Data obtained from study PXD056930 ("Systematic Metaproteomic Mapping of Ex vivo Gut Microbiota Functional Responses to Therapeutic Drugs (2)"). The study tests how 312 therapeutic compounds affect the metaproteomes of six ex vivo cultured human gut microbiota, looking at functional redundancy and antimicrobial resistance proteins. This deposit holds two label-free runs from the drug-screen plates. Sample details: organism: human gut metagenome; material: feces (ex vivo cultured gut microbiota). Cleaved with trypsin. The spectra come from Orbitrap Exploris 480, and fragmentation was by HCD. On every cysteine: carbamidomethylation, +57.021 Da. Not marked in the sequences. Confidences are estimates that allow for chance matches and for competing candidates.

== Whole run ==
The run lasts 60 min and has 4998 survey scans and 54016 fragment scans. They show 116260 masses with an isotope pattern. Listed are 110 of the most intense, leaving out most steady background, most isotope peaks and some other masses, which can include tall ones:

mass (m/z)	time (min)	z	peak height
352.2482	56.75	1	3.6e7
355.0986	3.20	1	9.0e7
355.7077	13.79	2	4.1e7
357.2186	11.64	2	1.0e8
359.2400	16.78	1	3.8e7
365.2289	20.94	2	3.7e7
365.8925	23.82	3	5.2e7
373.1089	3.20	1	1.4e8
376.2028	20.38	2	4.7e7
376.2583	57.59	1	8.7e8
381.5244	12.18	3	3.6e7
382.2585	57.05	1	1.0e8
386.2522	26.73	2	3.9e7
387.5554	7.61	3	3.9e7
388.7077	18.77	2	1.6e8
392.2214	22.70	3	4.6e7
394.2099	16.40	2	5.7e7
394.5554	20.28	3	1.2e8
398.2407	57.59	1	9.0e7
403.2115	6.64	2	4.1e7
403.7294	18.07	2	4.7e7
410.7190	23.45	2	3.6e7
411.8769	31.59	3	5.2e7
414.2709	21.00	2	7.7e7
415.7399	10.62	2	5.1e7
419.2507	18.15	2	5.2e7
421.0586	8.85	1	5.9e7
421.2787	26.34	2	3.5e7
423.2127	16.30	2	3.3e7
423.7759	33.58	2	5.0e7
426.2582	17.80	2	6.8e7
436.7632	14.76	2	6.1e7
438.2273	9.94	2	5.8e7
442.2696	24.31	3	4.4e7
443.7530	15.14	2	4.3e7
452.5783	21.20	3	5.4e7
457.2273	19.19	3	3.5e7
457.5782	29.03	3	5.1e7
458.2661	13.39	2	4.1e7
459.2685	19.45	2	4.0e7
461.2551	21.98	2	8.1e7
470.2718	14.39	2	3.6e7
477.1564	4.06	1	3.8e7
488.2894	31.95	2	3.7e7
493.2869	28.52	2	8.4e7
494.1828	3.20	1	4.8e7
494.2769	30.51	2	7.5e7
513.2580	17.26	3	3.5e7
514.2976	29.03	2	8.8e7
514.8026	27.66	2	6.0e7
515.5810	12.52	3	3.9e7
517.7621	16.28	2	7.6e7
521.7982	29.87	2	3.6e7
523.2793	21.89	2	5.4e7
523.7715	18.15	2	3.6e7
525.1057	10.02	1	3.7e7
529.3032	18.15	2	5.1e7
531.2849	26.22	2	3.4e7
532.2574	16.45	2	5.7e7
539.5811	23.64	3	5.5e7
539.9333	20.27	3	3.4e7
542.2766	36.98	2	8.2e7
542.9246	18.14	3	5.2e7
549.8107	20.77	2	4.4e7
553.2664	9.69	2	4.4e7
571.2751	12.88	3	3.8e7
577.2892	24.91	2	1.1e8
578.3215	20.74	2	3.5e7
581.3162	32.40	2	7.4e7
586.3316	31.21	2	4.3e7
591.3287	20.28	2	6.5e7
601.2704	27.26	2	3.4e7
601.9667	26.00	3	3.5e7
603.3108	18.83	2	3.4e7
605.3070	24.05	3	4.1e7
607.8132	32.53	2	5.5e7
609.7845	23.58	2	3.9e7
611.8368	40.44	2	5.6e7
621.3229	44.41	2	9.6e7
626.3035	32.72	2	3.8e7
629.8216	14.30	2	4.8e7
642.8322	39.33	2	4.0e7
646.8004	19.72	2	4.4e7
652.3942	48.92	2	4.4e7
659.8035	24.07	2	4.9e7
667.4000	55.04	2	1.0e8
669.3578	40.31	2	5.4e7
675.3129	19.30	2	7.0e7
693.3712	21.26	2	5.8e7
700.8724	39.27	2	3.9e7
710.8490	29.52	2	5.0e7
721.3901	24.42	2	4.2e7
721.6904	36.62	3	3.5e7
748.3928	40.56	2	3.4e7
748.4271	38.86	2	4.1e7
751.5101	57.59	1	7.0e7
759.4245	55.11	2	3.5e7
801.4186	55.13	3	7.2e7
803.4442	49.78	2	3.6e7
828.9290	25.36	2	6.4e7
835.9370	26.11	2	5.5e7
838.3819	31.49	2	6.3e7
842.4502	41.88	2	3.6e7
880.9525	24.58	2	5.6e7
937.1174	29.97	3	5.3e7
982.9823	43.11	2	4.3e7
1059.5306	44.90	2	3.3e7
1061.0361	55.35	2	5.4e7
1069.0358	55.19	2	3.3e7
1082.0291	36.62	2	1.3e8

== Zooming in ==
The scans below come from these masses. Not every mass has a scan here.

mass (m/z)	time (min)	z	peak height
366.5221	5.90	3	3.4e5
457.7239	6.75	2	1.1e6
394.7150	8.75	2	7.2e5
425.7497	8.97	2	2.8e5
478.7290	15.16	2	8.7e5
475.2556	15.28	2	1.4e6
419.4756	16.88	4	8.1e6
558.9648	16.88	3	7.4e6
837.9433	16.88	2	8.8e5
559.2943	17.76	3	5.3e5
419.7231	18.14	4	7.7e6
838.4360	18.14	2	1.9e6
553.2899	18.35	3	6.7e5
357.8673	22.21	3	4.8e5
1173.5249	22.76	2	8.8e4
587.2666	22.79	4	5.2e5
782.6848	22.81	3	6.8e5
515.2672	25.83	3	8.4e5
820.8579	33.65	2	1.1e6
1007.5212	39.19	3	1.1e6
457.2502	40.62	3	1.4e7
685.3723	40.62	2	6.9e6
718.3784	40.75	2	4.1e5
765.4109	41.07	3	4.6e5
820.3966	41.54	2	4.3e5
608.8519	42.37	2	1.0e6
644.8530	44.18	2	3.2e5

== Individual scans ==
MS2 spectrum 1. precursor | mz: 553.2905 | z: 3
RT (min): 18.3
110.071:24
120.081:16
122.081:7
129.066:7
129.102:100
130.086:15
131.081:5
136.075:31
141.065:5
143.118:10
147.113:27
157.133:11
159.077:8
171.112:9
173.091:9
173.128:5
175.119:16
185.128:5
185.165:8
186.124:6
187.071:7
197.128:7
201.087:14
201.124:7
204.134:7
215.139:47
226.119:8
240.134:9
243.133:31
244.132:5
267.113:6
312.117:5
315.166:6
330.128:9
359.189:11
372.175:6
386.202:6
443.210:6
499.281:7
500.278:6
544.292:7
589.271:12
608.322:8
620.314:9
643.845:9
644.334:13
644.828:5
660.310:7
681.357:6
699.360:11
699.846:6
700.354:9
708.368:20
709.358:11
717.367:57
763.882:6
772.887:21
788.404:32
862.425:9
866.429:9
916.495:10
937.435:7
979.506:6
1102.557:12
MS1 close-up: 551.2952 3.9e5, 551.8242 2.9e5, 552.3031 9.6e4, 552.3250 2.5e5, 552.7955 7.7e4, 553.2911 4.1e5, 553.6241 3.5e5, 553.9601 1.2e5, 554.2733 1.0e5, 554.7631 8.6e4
Ranking:
* IEEALGEKAPYN[-17.0265]GRK (prob. 70%)
Assignments: 129.10 = y1-H2O+, 130.09 = y1-NH3+, 136.08 = immonium Y, 143.12 = internal LG-CO, 147.11 = y1+, 157.13 = internal AL-CO, 159.08 = internal GE-CO, 171.11 = internal LG, 173.09 = internal EA-CO, 185.13 = internal AL, 187.07 = internal GE, 201.09 = internal EA, 215.14 = a2+, 243.13 = b2+, 312.12 = internal EEA-H2O, 315.17 = internal GEK, 330.13 = internal EEA, 359.19 = y6++, 372.18 = b3+, 386.20 = internal GEKA, 443.21 = b4+, 608.32 = y11++, 620.31 = y5+, 643.85 = y12++, 699.36 = y13-H2O++, 699.85 = y13-NH3++, 700.35 = y13-NH3++ isotope, 708.37 = y13++, 717.37 = y6+, 763.88 = y14-H2O++, 772.89 = y14++, 788.40 = y7+, 916.50 = y8+, 1102.56 = y10+

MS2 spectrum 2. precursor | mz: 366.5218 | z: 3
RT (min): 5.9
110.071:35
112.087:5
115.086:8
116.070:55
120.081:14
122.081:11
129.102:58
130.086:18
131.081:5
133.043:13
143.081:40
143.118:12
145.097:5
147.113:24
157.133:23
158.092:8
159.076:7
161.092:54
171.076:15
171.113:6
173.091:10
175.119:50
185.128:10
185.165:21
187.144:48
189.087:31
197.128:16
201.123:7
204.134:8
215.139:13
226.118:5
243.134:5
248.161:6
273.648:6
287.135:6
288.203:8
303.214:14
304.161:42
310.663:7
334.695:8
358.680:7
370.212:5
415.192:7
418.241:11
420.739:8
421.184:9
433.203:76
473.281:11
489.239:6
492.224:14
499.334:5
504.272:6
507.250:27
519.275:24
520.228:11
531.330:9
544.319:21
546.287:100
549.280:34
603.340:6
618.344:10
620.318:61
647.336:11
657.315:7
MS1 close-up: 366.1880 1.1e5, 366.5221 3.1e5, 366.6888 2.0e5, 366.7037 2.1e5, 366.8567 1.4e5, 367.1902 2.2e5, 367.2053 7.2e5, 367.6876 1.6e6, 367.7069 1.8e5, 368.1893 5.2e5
Ranking:
* CPTAHIDRK (prob. 90%)
Assignments: 110.07 = immonium H, 112.09 = immonium R-NH3, 129.10 = y1-H2O+, 130.09 = y1-NH3+, 133.04 = a1+, 147.11 = y1+, 303.21 = y2+, 334.70 = y5++, 370.21 = y6++, 418.24 = y3+, 420.74 = y7++, 531.33 = y4+, 549.28 = precursor++

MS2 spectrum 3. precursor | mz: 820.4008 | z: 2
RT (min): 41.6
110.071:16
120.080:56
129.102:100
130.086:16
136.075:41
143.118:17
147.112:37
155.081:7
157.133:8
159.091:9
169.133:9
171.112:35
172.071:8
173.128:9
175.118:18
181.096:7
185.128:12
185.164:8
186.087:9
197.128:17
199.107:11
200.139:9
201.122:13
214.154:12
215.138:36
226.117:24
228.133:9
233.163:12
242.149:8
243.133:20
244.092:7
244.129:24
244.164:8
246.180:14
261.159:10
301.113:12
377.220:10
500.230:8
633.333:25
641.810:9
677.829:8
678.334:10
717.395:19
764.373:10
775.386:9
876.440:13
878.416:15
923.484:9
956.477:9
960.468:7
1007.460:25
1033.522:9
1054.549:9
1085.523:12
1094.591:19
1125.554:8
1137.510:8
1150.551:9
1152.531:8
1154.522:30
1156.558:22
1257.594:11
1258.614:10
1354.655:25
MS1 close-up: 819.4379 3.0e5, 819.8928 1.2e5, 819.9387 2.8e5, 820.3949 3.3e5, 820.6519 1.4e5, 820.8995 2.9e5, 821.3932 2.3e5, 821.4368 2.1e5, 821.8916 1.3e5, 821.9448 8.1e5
Ranking:
* LEDKFENMGAQMVK (prob. 90%)
Assignments: 120.08 = immonium F, 129.10 = y1-H2O+, 130.09 = y1-NH3+, 147.11 = y1+, 215.14 = a2+, 243.13 = b2+, 246.18 = y2+, 377.22 = y3+, 641.81 = y11++, 764.37 = y7+, 878.42 = y8+, 1137.51 = y10-NH3+, 1154.52 = y10+

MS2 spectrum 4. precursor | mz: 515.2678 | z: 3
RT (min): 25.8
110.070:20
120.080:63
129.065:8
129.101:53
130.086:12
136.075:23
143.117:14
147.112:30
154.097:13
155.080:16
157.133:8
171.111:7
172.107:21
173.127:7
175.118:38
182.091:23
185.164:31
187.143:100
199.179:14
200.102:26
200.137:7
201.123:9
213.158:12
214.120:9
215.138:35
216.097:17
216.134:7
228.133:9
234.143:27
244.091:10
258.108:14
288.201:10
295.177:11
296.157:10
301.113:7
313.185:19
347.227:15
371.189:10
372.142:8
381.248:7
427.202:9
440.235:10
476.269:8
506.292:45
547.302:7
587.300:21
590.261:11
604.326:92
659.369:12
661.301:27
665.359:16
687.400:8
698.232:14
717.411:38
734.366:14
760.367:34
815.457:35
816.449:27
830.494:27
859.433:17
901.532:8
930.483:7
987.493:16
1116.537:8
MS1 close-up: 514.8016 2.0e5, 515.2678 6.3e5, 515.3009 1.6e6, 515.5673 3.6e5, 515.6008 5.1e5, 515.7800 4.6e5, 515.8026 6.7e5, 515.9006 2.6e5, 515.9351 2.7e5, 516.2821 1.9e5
Ranking:
* TLVNEGAVVAYHDR (prob. 99%)
Assignments: 110.07 = immonium H, 136.08 = immonium Y, 175.12 = y1+, 187.14 = a2+, 215.14 = b2+, 228.13 = internal GAV, 258.11 = internal EGA, 301.11 = internal NEG, 427.20 = y3+, 590.26 = y4+, 661.30 = y5+, 760.37 = y6+, 859.43 = y7+, 987.49 = y9+, 1116.54 = y10+
Likely also present: QALIGAELSK, 2+, precursor 515.30. Ions: 147.11 = y1+, 200.10 = b2+, 234.14 = y2+, 313.19 = b3+, 347.23 = y3+, 476.27 = y4+, 547.30 = y5+, 604.33 = y6+, 717.41 = y7+, 830.49 = y8+, 901.53 = y9+

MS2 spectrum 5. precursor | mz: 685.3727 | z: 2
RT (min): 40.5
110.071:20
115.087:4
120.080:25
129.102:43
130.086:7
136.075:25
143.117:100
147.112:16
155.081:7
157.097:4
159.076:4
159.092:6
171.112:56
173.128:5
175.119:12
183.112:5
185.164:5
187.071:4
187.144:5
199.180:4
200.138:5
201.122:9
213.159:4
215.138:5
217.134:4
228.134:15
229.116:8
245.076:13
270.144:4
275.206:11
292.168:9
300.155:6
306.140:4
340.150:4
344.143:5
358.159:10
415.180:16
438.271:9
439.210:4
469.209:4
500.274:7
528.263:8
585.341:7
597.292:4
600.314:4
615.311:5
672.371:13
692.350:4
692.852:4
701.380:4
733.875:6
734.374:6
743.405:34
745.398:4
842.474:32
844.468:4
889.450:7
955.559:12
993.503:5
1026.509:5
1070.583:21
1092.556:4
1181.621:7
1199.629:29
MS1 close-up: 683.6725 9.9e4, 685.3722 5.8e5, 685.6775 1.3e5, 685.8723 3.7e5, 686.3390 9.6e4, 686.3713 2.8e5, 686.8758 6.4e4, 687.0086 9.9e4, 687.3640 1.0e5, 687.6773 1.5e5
Ranking:
* AVEDLVASFYKK (prob. 99%)
Assignments: 120.08 = immonium F, 129.10 = y1-H2O+, 130.09 = y1-NH3+, 136.08 = immonium Y, 143.12 = a2+, 147.11 = y1+, 159.08 = internal AS, 171.11 = b2+, 185.16 = internal LV-CO, 201.12 = internal VE-CO, 213.16 = internal LV, 229.12 = internal VE, 245.08 = internal ED, 275.21 = y2+, 300.16 = b3+, 340.15 = internal EDL-H2O, 344.14 = internal VED, 358.16 = internal EDL, 415.18 = b4+, 438.27 = y3+, 469.21 = internal ASFY, 528.26 = b5+, 585.34 = y4+, 600.31 = y10++, 672.37 = y5+, 743.41 = y6+, 842.47 = y7+, 955.56 = y8+, 1070.58 = y9+, 1181.62 = y10-H2O+, 1199.63 = y10+

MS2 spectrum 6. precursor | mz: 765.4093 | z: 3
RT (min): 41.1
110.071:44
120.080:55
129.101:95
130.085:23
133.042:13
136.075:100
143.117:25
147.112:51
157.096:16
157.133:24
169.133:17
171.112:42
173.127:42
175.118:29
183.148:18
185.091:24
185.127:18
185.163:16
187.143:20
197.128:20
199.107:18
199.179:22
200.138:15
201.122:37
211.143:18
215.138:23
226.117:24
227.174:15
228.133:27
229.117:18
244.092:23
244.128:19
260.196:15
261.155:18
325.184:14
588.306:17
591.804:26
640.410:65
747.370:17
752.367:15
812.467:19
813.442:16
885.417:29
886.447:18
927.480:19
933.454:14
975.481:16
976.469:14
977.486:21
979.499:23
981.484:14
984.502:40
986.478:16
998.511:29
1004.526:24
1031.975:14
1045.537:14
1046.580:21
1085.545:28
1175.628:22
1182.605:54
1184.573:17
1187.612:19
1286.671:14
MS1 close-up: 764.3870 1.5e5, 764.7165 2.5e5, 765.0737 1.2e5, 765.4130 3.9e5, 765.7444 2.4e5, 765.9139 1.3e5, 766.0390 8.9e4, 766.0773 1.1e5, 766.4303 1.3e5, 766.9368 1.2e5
Ranking: unidentified

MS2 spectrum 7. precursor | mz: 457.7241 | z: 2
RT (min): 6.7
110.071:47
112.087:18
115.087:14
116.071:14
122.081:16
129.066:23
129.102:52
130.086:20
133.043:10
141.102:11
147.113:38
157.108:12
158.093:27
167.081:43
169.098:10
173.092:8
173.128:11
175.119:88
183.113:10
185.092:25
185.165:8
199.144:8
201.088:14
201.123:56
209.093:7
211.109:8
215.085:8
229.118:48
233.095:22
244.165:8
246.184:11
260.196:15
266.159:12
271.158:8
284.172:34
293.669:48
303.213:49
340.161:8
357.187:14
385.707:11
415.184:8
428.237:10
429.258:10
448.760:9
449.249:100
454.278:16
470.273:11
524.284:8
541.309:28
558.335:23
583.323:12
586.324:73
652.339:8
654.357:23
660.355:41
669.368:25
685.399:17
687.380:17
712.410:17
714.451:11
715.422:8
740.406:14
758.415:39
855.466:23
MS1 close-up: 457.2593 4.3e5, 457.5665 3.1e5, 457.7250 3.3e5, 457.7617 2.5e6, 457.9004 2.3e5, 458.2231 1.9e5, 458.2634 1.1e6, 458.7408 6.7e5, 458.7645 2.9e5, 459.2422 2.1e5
Ranking:
* EMAEAVHK (prob. 90%)
Assignments: 110.07 = immonium H, 129.10 = y1-H2O+, 130.09 = y1-NH3+, 147.11 = y1+, 233.10 = a2+, 266.16 = y2-H2O+, 284.17 = y2+, 454.28 = y4+, 583.32 = y5+, 654.36 = y6+
Likely also present: RAELAQAR, 2+, precursor 457.76. Ions: 175.12 = y1+, 357.19 = b3+, 470.27 = b4+, 541.31 = b5+, 558.34 = y5+, 669.37 = b6+, 687.38 = y6+, 740.41 = b7+, 758.42 = y7+

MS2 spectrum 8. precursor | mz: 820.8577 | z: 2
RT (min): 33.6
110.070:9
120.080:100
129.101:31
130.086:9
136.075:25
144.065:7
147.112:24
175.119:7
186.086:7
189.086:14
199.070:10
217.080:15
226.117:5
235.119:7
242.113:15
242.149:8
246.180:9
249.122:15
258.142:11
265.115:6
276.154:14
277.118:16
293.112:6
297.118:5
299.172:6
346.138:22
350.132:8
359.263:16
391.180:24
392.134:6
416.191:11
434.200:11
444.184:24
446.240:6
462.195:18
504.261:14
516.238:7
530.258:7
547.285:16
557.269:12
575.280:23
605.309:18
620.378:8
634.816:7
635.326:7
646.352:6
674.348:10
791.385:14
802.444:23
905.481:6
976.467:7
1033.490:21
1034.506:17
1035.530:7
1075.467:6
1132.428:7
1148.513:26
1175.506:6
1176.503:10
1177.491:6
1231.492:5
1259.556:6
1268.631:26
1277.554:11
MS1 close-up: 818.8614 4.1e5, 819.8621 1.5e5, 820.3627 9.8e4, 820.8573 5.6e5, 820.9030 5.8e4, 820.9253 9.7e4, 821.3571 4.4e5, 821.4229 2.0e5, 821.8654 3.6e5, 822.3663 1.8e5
Ranking:
* DTFEDGGQWTIDEK (prob. 99%)
Assignments: 120.08 = immonium F, 129.10 = y1-H2O+, 130.09 = y1-NH3+, 147.11 = y1+, 186.09 = internal GQ, 189.09 = a2+, 199.07 = b2-H2O+, 217.08 = b2+, 249.12 = internal TF, 258.14 = y2-H2O+, 276.15 = y2+, 277.12 = internal FE, 346.14 = b3-H2O+, 391.18 = y3+, 416.19 = internal QWT, 504.26 = y4+, 516.24 = internal WTID, 605.31 = y5+, 791.39 = y6+, 976.47 = y8+, 1033.49 = y9+, 1148.51 = y10+, 1259.56 = y11-H2O+, 1277.55 = y11+

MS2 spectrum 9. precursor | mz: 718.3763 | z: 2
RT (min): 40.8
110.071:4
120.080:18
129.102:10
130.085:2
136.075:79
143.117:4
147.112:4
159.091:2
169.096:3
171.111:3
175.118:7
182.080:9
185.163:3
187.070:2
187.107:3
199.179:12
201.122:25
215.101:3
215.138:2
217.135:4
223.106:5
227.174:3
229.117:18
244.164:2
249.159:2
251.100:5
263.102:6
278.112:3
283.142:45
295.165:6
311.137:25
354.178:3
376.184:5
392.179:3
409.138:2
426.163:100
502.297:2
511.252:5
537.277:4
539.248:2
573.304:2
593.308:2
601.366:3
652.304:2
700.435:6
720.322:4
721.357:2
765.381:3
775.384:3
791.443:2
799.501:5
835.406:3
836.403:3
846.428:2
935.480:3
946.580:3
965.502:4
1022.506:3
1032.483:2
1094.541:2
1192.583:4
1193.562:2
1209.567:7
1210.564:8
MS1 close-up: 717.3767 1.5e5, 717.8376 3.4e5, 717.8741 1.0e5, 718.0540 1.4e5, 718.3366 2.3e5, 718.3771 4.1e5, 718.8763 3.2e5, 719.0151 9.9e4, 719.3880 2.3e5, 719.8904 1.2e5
Ranking:
* LIDESLLDQYAR (prob. 99%)
Assignments: 136.08 = immonium Y, 175.12 = y1+, 199.18 = a2+, 227.17 = b2+, 537.28 = y4+, 652.30 = y5+, 765.38 = y6+, 965.50 = y8+, 1094.54 = y9+, 1209.57 = y10+, 1210.56 = y10+ isotope

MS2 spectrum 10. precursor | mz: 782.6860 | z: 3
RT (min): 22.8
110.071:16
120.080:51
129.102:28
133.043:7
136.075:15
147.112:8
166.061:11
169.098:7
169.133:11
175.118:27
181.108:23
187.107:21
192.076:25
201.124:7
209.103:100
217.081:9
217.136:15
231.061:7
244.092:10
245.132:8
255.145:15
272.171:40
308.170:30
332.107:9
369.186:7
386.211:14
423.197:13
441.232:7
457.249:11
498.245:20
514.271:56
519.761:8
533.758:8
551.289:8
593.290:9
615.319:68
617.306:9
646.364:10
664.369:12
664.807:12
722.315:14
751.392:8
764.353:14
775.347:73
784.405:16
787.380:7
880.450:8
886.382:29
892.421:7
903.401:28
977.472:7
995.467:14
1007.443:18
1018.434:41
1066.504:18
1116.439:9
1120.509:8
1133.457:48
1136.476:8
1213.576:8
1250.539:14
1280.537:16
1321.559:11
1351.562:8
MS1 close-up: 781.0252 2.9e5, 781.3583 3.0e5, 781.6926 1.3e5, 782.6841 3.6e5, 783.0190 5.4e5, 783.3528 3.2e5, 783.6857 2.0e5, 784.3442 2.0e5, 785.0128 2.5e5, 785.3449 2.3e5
Ranking:
* AHVDKLSEDAFDDQCTGANPR (prob. 99%)
Assignments: 110.07 = immonium H, 120.08 = immonium F, 133.04 = immonium C(cam), 175.12 = y1+, 181.11 = a2+, 201.12 = internal LS, 209.10 = b2+, 217.08 = internal SE, 231.06 = internal DD, 244.09 = internal DQ, 255.15 = y2-NH3+, 272.17 = y2+, 308.17 = b3+, 332.11 = internal SED, 369.19 = y3-NH3+, 386.21 = y3+, 423.20 = b4+, 457.25 = y4+, 498.25 = b9++, 514.27 = y5+, 533.76 = b10++, 551.29 = b5+, 615.32 = y6+, 646.36 = b6-H2O+, 664.37 = b6+, 664.81 = b12++, 722.32 = b13++, 775.35 = y7+, 880.45 = b8+, 886.38 = y8-NH3+, 903.40 = y8+, 977.47 = b9-H2O+, 995.47 = b9+, 1018.43 = y9+, 1066.50 = b10+, 1116.44 = y10-NH3+, 1133.46 = y10+, 1213.58 = b11+, 1280.54 = y11+, 1351.56 = y12+

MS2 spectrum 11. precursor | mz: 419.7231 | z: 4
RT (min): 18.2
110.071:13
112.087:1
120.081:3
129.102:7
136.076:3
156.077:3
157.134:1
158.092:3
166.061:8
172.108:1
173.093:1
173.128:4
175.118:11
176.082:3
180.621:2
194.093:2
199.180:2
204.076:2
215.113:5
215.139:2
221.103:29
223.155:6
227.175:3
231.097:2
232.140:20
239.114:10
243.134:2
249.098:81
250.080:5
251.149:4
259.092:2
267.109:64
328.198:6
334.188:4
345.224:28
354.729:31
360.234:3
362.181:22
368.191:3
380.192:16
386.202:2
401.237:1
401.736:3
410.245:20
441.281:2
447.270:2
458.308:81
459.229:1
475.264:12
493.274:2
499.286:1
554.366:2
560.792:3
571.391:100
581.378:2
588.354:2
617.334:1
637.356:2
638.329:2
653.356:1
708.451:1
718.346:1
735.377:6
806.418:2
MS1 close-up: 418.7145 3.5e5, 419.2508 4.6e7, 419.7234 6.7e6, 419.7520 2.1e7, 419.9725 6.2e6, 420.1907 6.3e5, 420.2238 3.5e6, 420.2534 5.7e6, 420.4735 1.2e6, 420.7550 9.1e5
Ranking:
* IEEALGEKAPYN[+0.9840]GRK (prob. 90%)
Assignments: 112.09 = immonium R-NH3, 129.10 = y1-H2O+, 136.08 = immonium Y, 172.11 = y3-NH3++, 180.62 = y3++, 215.14 = a2+, 243.13 = b2+, 360.23 = y3+, 368.19 = y6++, 475.26 = y4+, 560.79 = y10++, 617.33 = y11++, 638.33 = y5+, 718.35 = y6-NH3+, 735.38 = y6+, 806.42 = y7+

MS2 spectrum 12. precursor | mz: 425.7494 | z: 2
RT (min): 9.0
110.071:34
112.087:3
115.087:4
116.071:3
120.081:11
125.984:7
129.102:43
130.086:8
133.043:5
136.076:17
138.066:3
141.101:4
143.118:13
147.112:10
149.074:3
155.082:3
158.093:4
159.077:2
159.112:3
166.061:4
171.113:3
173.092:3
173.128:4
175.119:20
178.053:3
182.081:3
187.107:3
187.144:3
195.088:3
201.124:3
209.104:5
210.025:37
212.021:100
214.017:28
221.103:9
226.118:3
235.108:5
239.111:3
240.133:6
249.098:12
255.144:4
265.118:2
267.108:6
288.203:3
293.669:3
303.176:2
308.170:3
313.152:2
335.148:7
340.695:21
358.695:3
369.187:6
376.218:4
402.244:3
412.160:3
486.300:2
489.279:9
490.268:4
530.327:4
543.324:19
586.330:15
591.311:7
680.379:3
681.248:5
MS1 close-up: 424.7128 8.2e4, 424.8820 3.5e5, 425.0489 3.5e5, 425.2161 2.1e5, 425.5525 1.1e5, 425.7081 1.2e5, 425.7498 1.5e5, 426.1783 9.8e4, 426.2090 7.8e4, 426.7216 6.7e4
Ranking:
* VAHGTLPR (prob. 98%)
Assignments: 110.07 = immonium H, 112.09 = immonium R-NH3, 143.12 = a2+, 158.09 = y1-NH3+, 171.11 = b2+, 175.12 = y1+, 255.14 = y2-NH3+, 308.17 = b3+, 340.70 = y6++, 376.22 = y7++, 486.30 = y4+, 543.32 = y5+, 680.38 = y6+

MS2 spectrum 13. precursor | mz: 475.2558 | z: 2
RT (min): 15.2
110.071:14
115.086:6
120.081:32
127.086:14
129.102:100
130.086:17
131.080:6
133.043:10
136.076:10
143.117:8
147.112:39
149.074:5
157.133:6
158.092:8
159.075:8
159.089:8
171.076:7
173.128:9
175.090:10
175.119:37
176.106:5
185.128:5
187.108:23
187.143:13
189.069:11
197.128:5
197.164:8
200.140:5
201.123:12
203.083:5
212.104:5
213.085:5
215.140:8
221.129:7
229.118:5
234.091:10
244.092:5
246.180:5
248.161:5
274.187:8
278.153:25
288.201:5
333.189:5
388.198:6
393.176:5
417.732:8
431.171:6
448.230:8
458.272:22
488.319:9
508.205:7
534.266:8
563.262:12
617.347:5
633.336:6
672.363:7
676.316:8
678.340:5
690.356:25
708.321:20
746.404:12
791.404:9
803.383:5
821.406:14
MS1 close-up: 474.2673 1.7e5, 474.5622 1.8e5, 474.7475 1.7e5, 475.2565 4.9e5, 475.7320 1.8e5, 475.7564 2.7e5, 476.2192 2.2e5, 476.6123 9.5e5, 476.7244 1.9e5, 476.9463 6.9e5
Ranking:
* KLTVDDMK (prob. 99%)
Assignments: 129.10 = y1-H2O+, 130.09 = y1-NH3+, 147.11 = y1+, 278.15 = y2+, 393.18 = y3+, 508.21 = y4+, 708.32 = y6+, 821.41 = y7+

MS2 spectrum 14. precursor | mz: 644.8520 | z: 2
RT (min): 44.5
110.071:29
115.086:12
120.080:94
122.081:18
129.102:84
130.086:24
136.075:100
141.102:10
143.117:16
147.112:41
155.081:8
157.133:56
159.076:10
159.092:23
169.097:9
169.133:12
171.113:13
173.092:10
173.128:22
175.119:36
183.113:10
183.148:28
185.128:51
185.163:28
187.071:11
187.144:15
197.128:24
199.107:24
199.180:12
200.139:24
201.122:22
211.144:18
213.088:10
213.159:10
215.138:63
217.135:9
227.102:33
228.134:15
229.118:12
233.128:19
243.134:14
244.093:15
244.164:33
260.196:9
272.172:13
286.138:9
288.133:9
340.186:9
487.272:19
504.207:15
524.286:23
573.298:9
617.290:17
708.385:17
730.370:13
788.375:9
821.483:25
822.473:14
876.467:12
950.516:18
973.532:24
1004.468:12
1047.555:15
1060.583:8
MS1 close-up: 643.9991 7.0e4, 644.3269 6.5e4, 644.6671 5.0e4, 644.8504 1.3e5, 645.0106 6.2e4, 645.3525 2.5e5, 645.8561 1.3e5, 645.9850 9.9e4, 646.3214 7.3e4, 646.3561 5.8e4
Ranking: not identified

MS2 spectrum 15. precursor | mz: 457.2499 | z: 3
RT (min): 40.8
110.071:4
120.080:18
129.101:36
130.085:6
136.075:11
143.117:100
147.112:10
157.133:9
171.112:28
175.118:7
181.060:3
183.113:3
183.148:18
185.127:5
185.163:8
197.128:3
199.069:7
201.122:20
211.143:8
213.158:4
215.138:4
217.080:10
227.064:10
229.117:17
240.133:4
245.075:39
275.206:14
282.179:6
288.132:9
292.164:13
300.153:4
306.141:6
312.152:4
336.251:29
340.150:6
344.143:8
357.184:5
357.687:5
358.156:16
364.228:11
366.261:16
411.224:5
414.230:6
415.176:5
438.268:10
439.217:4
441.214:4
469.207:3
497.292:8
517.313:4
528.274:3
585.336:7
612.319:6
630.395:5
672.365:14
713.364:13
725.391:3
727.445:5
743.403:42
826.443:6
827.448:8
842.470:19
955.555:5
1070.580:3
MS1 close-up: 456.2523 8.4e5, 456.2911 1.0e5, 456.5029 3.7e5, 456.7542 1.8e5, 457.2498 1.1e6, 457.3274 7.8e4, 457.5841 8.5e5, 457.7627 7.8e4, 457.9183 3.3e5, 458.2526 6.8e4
Same neutral mass as scan 5, in a different charge state and at about the same time. Shared peaks include that scan's y2+, y3+, y4+, y5+, y6+, y7+, y8+ and y9+.
Ranking:
* AVEDLVASFYKK (prob. 99%)
Assignments: 120.08 = immonium F, 129.10 = y1-H2O+, 130.09 = y1-NH3+, 136.08 = immonium Y, 143.12 = a2+, 147.11 = y1+, 171.11 = b2+, 185.16 = internal LV-CO, 201.12 = internal VE-CO, 213.16 = internal LV, 217.08 = internal ED-CO, 227.06 = internal ED-H2O, 229.12 = internal VE, 245.08 = internal ED, 275.21 = y2+, 288.13 = internal ASF-H2O, 292.16 = internal YK, 300.15 = b3+, 306.14 = internal ASF, 340.15 = internal EDL-H2O, 344.14 = internal VED, 358.16 = internal EDL, 415.18 = b4+, 438.27 = y3+, 469.21 = internal ASFY, 585.34 = y4+, 612.32 = b11++, 672.37 = y5+, 725.39 = y6-H2O+, 743.40 = y6+, 842.47 = y7+, 955.56 = y8+, 1070.58 = y9+

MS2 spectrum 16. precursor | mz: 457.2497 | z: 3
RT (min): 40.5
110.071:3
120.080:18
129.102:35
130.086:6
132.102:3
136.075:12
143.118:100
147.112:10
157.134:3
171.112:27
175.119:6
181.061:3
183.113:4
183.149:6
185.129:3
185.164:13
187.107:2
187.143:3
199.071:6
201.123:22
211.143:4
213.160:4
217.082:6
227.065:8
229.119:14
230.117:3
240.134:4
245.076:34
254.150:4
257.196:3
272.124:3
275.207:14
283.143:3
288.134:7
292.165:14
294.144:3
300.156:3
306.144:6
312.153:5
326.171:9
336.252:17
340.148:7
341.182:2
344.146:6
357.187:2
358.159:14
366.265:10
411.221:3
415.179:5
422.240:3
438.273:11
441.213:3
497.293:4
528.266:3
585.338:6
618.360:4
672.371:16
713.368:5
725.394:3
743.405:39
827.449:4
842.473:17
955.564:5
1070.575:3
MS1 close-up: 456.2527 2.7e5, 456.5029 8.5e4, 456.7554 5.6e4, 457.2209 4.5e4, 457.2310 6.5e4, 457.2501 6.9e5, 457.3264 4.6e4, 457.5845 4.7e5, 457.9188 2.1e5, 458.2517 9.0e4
Same precursor as scan 15 and at about the same time. The peaks in common include scan 15's y2+, y3+, y4+, y5+, y6+, y7+, y8+ and y9+.
Ranking:
* AVEDLVASFYKK (prob. 99%)
Assignments: 120.08 = immonium F, 129.10 = y1-H2O+, 130.09 = y1-NH3+, 136.08 = immonium Y, 143.12 = a2+, 147.11 = y1+, 171.11 = b2+, 185.16 = internal LV-CO, 201.12 = internal VE-CO, 213.16 = internal LV, 217.08 = internal ED-CO, 227.07 = internal ED-H2O, 229.12 = internal VE, 245.08 = internal ED, 257.20 = y2-H2O+, 275.21 = y2+, 288.13 = internal ASF-H2O, 292.17 = internal YK, 300.16 = b3+, 306.14 = internal ASF, 340.15 = internal EDL-H2O, 344.15 = internal VED, 358.16 = internal EDL, 415.18 = b4+, 438.27 = y3+, 528.27 = b5+, 585.34 = y4+, 672.37 = y5+, 725.39 = y6-H2O+, 743.41 = y6+, 842.47 = y7+, 955.56 = y8+, 1070.58 = y9+

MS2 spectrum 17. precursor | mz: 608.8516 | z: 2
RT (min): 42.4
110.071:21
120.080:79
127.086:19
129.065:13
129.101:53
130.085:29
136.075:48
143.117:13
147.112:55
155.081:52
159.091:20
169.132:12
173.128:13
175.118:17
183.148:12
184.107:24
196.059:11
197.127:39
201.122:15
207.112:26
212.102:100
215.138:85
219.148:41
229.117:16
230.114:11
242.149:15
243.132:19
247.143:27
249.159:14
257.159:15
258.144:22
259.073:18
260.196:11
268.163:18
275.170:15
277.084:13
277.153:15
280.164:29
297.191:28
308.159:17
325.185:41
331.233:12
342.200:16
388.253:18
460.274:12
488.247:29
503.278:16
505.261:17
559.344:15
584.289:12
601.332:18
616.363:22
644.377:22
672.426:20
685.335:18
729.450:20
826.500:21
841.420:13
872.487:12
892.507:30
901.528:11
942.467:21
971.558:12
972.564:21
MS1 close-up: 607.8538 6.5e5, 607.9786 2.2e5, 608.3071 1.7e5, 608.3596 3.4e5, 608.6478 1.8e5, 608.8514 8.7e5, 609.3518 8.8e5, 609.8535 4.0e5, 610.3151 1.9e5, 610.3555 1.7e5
Ranking:
* PLNYLIDQLK (prob. 95%)
Assignments: 129.10 = y1-H2O+, 130.09 = y1-NH3+, 136.08 = immonium Y, 147.11 = y1+, 183.15 = a2+, 260.20 = y2+, 297.19 = a3+, 308.16 = b3-NH3+, 325.19 = b3+, 342.20 = internal LID, 388.25 = y3+, 488.25 = b4+, 503.28 = y4+, 505.26 = internal YLID, 601.33 = b5+, 616.36 = y5+, 729.45 = y6+, 892.51 = y7+
Likely also present: EIATQIVEALK, 2+, precursor 607.85. Ions: 243.13 = b2+, 331.23 = y3+, 460.27 = y4+, 559.34 = y5+, 672.43 = y6+, 901.53 = y8+, 972.56 = y9+

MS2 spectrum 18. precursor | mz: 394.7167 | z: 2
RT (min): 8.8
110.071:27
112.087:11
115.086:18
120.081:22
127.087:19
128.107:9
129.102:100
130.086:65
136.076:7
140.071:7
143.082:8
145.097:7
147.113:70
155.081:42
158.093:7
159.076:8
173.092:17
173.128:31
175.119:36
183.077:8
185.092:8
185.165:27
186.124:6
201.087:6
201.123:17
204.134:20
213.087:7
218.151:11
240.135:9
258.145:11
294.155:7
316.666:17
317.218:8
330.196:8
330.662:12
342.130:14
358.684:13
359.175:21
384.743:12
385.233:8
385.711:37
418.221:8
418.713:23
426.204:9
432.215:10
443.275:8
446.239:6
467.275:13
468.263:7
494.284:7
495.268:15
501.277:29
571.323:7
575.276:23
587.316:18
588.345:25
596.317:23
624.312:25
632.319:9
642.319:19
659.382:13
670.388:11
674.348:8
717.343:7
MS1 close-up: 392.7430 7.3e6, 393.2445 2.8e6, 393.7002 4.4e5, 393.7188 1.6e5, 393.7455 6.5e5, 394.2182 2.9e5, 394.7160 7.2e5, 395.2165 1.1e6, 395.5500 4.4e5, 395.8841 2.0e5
Ranking:
* EAGRVEK (prob. 80%)
Assignments: 112.09 = immonium R-NH3, 129.10 = y1-H2O+, 130.09 = y1-NH3+, 147.11 = y1+, 173.09 = a2+, 183.08 = b2-H2O+, 201.09 = b2+, 258.15 = y2-H2O+, 330.20 = y6++, 385.71 = precursor-H2O++, 495.27 = b5-H2O+, 571.32 = y5-NH3+, 588.35 = y5+, 624.31 = b6-H2O+, 642.32 = b6+, 659.38 = y6+

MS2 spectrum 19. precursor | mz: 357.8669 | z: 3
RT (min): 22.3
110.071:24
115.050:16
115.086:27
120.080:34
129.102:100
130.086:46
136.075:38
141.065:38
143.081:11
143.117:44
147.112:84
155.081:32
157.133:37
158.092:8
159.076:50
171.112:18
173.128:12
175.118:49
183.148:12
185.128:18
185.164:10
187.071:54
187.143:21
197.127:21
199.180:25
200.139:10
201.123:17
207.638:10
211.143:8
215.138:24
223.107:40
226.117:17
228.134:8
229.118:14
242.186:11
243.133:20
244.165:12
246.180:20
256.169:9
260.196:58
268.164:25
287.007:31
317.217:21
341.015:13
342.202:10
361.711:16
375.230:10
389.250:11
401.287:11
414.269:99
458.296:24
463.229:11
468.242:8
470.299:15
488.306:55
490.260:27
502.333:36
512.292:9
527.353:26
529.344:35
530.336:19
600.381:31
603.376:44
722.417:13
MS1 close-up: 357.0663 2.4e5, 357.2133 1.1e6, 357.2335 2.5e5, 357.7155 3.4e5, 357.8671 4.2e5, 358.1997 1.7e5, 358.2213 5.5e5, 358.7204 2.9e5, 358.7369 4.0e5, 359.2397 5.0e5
Ranking:
* [+42.0106]-VFTGNPPGLK (prob. 99%)
Assignments: 120.08 = immonium F, 129.10 = y1-H2O+, 130.09 = y1-NH3+, 147.11 = y1+, 207.64 = y4++, 228.13 = y7+++, 242.19 = y2-H2O+, 260.20 = y2+, 268.16 = internal PGL, 317.22 = y3+, 414.27 = y4+

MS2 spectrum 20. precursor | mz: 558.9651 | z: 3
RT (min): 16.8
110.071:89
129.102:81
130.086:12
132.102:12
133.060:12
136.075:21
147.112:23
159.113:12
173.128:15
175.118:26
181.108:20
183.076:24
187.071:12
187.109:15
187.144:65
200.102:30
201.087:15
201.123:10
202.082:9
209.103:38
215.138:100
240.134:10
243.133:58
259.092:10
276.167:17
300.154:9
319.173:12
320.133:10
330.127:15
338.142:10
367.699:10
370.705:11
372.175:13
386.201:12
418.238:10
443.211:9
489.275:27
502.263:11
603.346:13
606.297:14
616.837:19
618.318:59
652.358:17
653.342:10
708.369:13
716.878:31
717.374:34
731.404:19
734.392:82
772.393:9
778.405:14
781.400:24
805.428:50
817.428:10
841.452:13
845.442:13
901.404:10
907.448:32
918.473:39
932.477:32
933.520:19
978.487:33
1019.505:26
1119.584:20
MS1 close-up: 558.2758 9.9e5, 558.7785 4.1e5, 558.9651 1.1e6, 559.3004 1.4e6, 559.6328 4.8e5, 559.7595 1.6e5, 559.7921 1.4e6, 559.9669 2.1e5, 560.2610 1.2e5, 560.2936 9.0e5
Relative to scan 11, the neutral mass is about 0.99 Da lighter. The peaks in common include scan 11's b2+. Shifted by that mass, divided by the ion's charge: scan 11's y6+ to 734.39, y6++ to 367.70, y7+ to 805.43, y11++ to 616.84.
Ranking:
* IEEALGEKAPYNGRK (prob. 99%)
Assignments: 129.10 = y1-H2O+, 130.09 = y1-NH3+, 136.08 = immonium Y, 147.11 = y1+, 215.14 = a2+, 243.13 = b2+, 300.15 = internal LGE, 319.17 = y5++, 330.13 = internal EEA, 367.70 = y6++, 372.18 = b3+, 386.20 = internal GEKA, 443.21 = b4+, 616.84 = y11++, 652.36 = y12++, 708.37 = y13-NH3++, 716.88 = y13++, 717.37 = y13++ isotope, 734.39 = y6+, 772.39 = y14-H2O++, 781.40 = y14++, 805.43 = y7+, 933.52 = y8+, 1119.58 = y10+

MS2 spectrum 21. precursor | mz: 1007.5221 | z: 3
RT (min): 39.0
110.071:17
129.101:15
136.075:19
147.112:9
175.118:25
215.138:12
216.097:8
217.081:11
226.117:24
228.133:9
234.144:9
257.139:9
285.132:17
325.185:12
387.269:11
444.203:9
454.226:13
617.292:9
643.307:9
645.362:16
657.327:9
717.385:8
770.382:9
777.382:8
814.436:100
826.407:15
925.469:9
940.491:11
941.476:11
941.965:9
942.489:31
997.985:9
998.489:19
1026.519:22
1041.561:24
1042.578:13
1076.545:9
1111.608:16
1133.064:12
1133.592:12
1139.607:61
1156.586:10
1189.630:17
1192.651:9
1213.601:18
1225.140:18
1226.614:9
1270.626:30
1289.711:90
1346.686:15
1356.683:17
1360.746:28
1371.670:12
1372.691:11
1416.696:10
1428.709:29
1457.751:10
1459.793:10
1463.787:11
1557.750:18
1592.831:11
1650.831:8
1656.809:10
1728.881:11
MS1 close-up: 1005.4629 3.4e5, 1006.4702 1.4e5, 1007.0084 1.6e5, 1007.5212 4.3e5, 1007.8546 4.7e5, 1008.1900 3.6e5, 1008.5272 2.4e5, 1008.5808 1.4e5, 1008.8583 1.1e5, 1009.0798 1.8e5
Ranking:
* TDINQALNRLPQVEGTGGDVQPSQDLVR (prob. 99%)
Assignments: 175.12 = y1+, 216.10 = internal SQ, 217.08 = b2+, 226.12 = internal PQ, 228.13 = internal IN, 325.19 = internal PQV, 387.27 = y3+, 444.20 = b4+, 454.23 = internal PQVE, 643.31 = b6+, 717.39 = y6+, 770.38 = y15-H2O++, 814.44 = y7+, 925.47 = y8-NH3+, 941.48 = y18++, 942.49 = y8+, 997.99 = y19++, 998.49 = y19++ isotope, 1026.52 = b9+, 1041.56 = y9+, 1111.61 = a10+, 1133.06 = y21++, 1139.61 = b10+, 1156.59 = y10+, 1189.63 = y22++, 1213.60 = y11+, 1225.14 = y23++, 1270.63 = y12+, 1346.69 = b12-H2O+, 1371.67 = y13+, 1428.71 = y14+, 1463.79 = b13+, 1557.75 = y15+, 1592.83 = b14+, 1656.81 = y16+

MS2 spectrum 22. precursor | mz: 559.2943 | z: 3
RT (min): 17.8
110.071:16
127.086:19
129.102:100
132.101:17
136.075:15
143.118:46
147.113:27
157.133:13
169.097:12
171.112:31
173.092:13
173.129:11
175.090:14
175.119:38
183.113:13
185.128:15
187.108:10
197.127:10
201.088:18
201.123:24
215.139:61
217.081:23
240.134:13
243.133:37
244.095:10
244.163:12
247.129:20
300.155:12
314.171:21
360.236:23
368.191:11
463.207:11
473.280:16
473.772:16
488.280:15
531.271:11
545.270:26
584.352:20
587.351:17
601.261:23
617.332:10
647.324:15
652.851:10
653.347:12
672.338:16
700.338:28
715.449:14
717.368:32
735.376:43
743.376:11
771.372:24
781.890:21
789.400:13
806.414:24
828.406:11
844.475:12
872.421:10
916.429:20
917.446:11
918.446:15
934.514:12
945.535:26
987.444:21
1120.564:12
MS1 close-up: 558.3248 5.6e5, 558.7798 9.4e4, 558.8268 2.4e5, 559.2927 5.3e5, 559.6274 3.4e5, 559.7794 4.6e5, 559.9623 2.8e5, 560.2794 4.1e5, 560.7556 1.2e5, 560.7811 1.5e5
The same neutral mass as scan 11, in a different charge state and at about the same time. Recurring here: scan 11's b2+, y3+, y6+, y6++, y7+ and y11++.
Ranking:
* IEEALGEKAPYN[+0.9840]GRK (prob. 95%)
Assignments: 129.10 = y1-H2O+, 136.08 = immonium Y, 147.11 = y1+, 215.14 = a2+, 243.13 = b2+, 300.16 = internal LGE, 314.17 = internal EAL, 360.24 = y3+, 368.19 = y6++, 617.33 = y11++, 652.85 = y12++, 653.35 = y12++ isotope, 717.37 = y13++, 735.38 = y6+, 781.89 = y14++, 806.41 = y7+, 934.51 = y8+, 1120.56 = y10+

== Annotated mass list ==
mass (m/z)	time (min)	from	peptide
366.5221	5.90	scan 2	CPTAHIDRK
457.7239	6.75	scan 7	EMAEAVHK
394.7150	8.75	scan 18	EAGRVEK (uncertain)
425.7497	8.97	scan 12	VAHGTLPR
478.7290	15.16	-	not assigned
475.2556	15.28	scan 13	KLTVDDMK
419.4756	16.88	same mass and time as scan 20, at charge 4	IEEALGEKAPYNGRK
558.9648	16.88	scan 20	IEEALGEKAPYNGRK
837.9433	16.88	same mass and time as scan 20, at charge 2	IEEALGEKAPYNGRK
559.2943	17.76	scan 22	IEEALGEKAPYN[+0.9840]GRK
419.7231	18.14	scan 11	IEEALGEKAPYN[+0.9840]GRK
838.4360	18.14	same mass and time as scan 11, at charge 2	IEEALGEKAPYN[+0.9840]GRK
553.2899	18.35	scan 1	IEEALGEKAPYN[-17.0265]GRK (uncertain)
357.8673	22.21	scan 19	[+42.0106]-VFTGNPPGLK
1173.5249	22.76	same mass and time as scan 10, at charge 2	AHVDKLSEDAFDDQCTGANPR
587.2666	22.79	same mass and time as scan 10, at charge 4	AHVDKLSEDAFDDQCTGANPR
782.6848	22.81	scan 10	AHVDKLSEDAFDDQCTGANPR
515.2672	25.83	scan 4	TLVNEGAVVAYHDR
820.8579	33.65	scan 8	DTFEDGGQWTIDEK
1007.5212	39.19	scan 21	TDINQALNRLPQVEGTGGDVQPSQDLVR
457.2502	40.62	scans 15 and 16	AVEDLVASFYKK
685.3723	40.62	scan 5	AVEDLVASFYKK
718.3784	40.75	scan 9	LIDESLLDQYAR
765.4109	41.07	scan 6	not assigned
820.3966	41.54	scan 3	LEDKFENMGAQMVK
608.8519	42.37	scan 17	PLNYLIDQLK
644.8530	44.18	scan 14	not assigned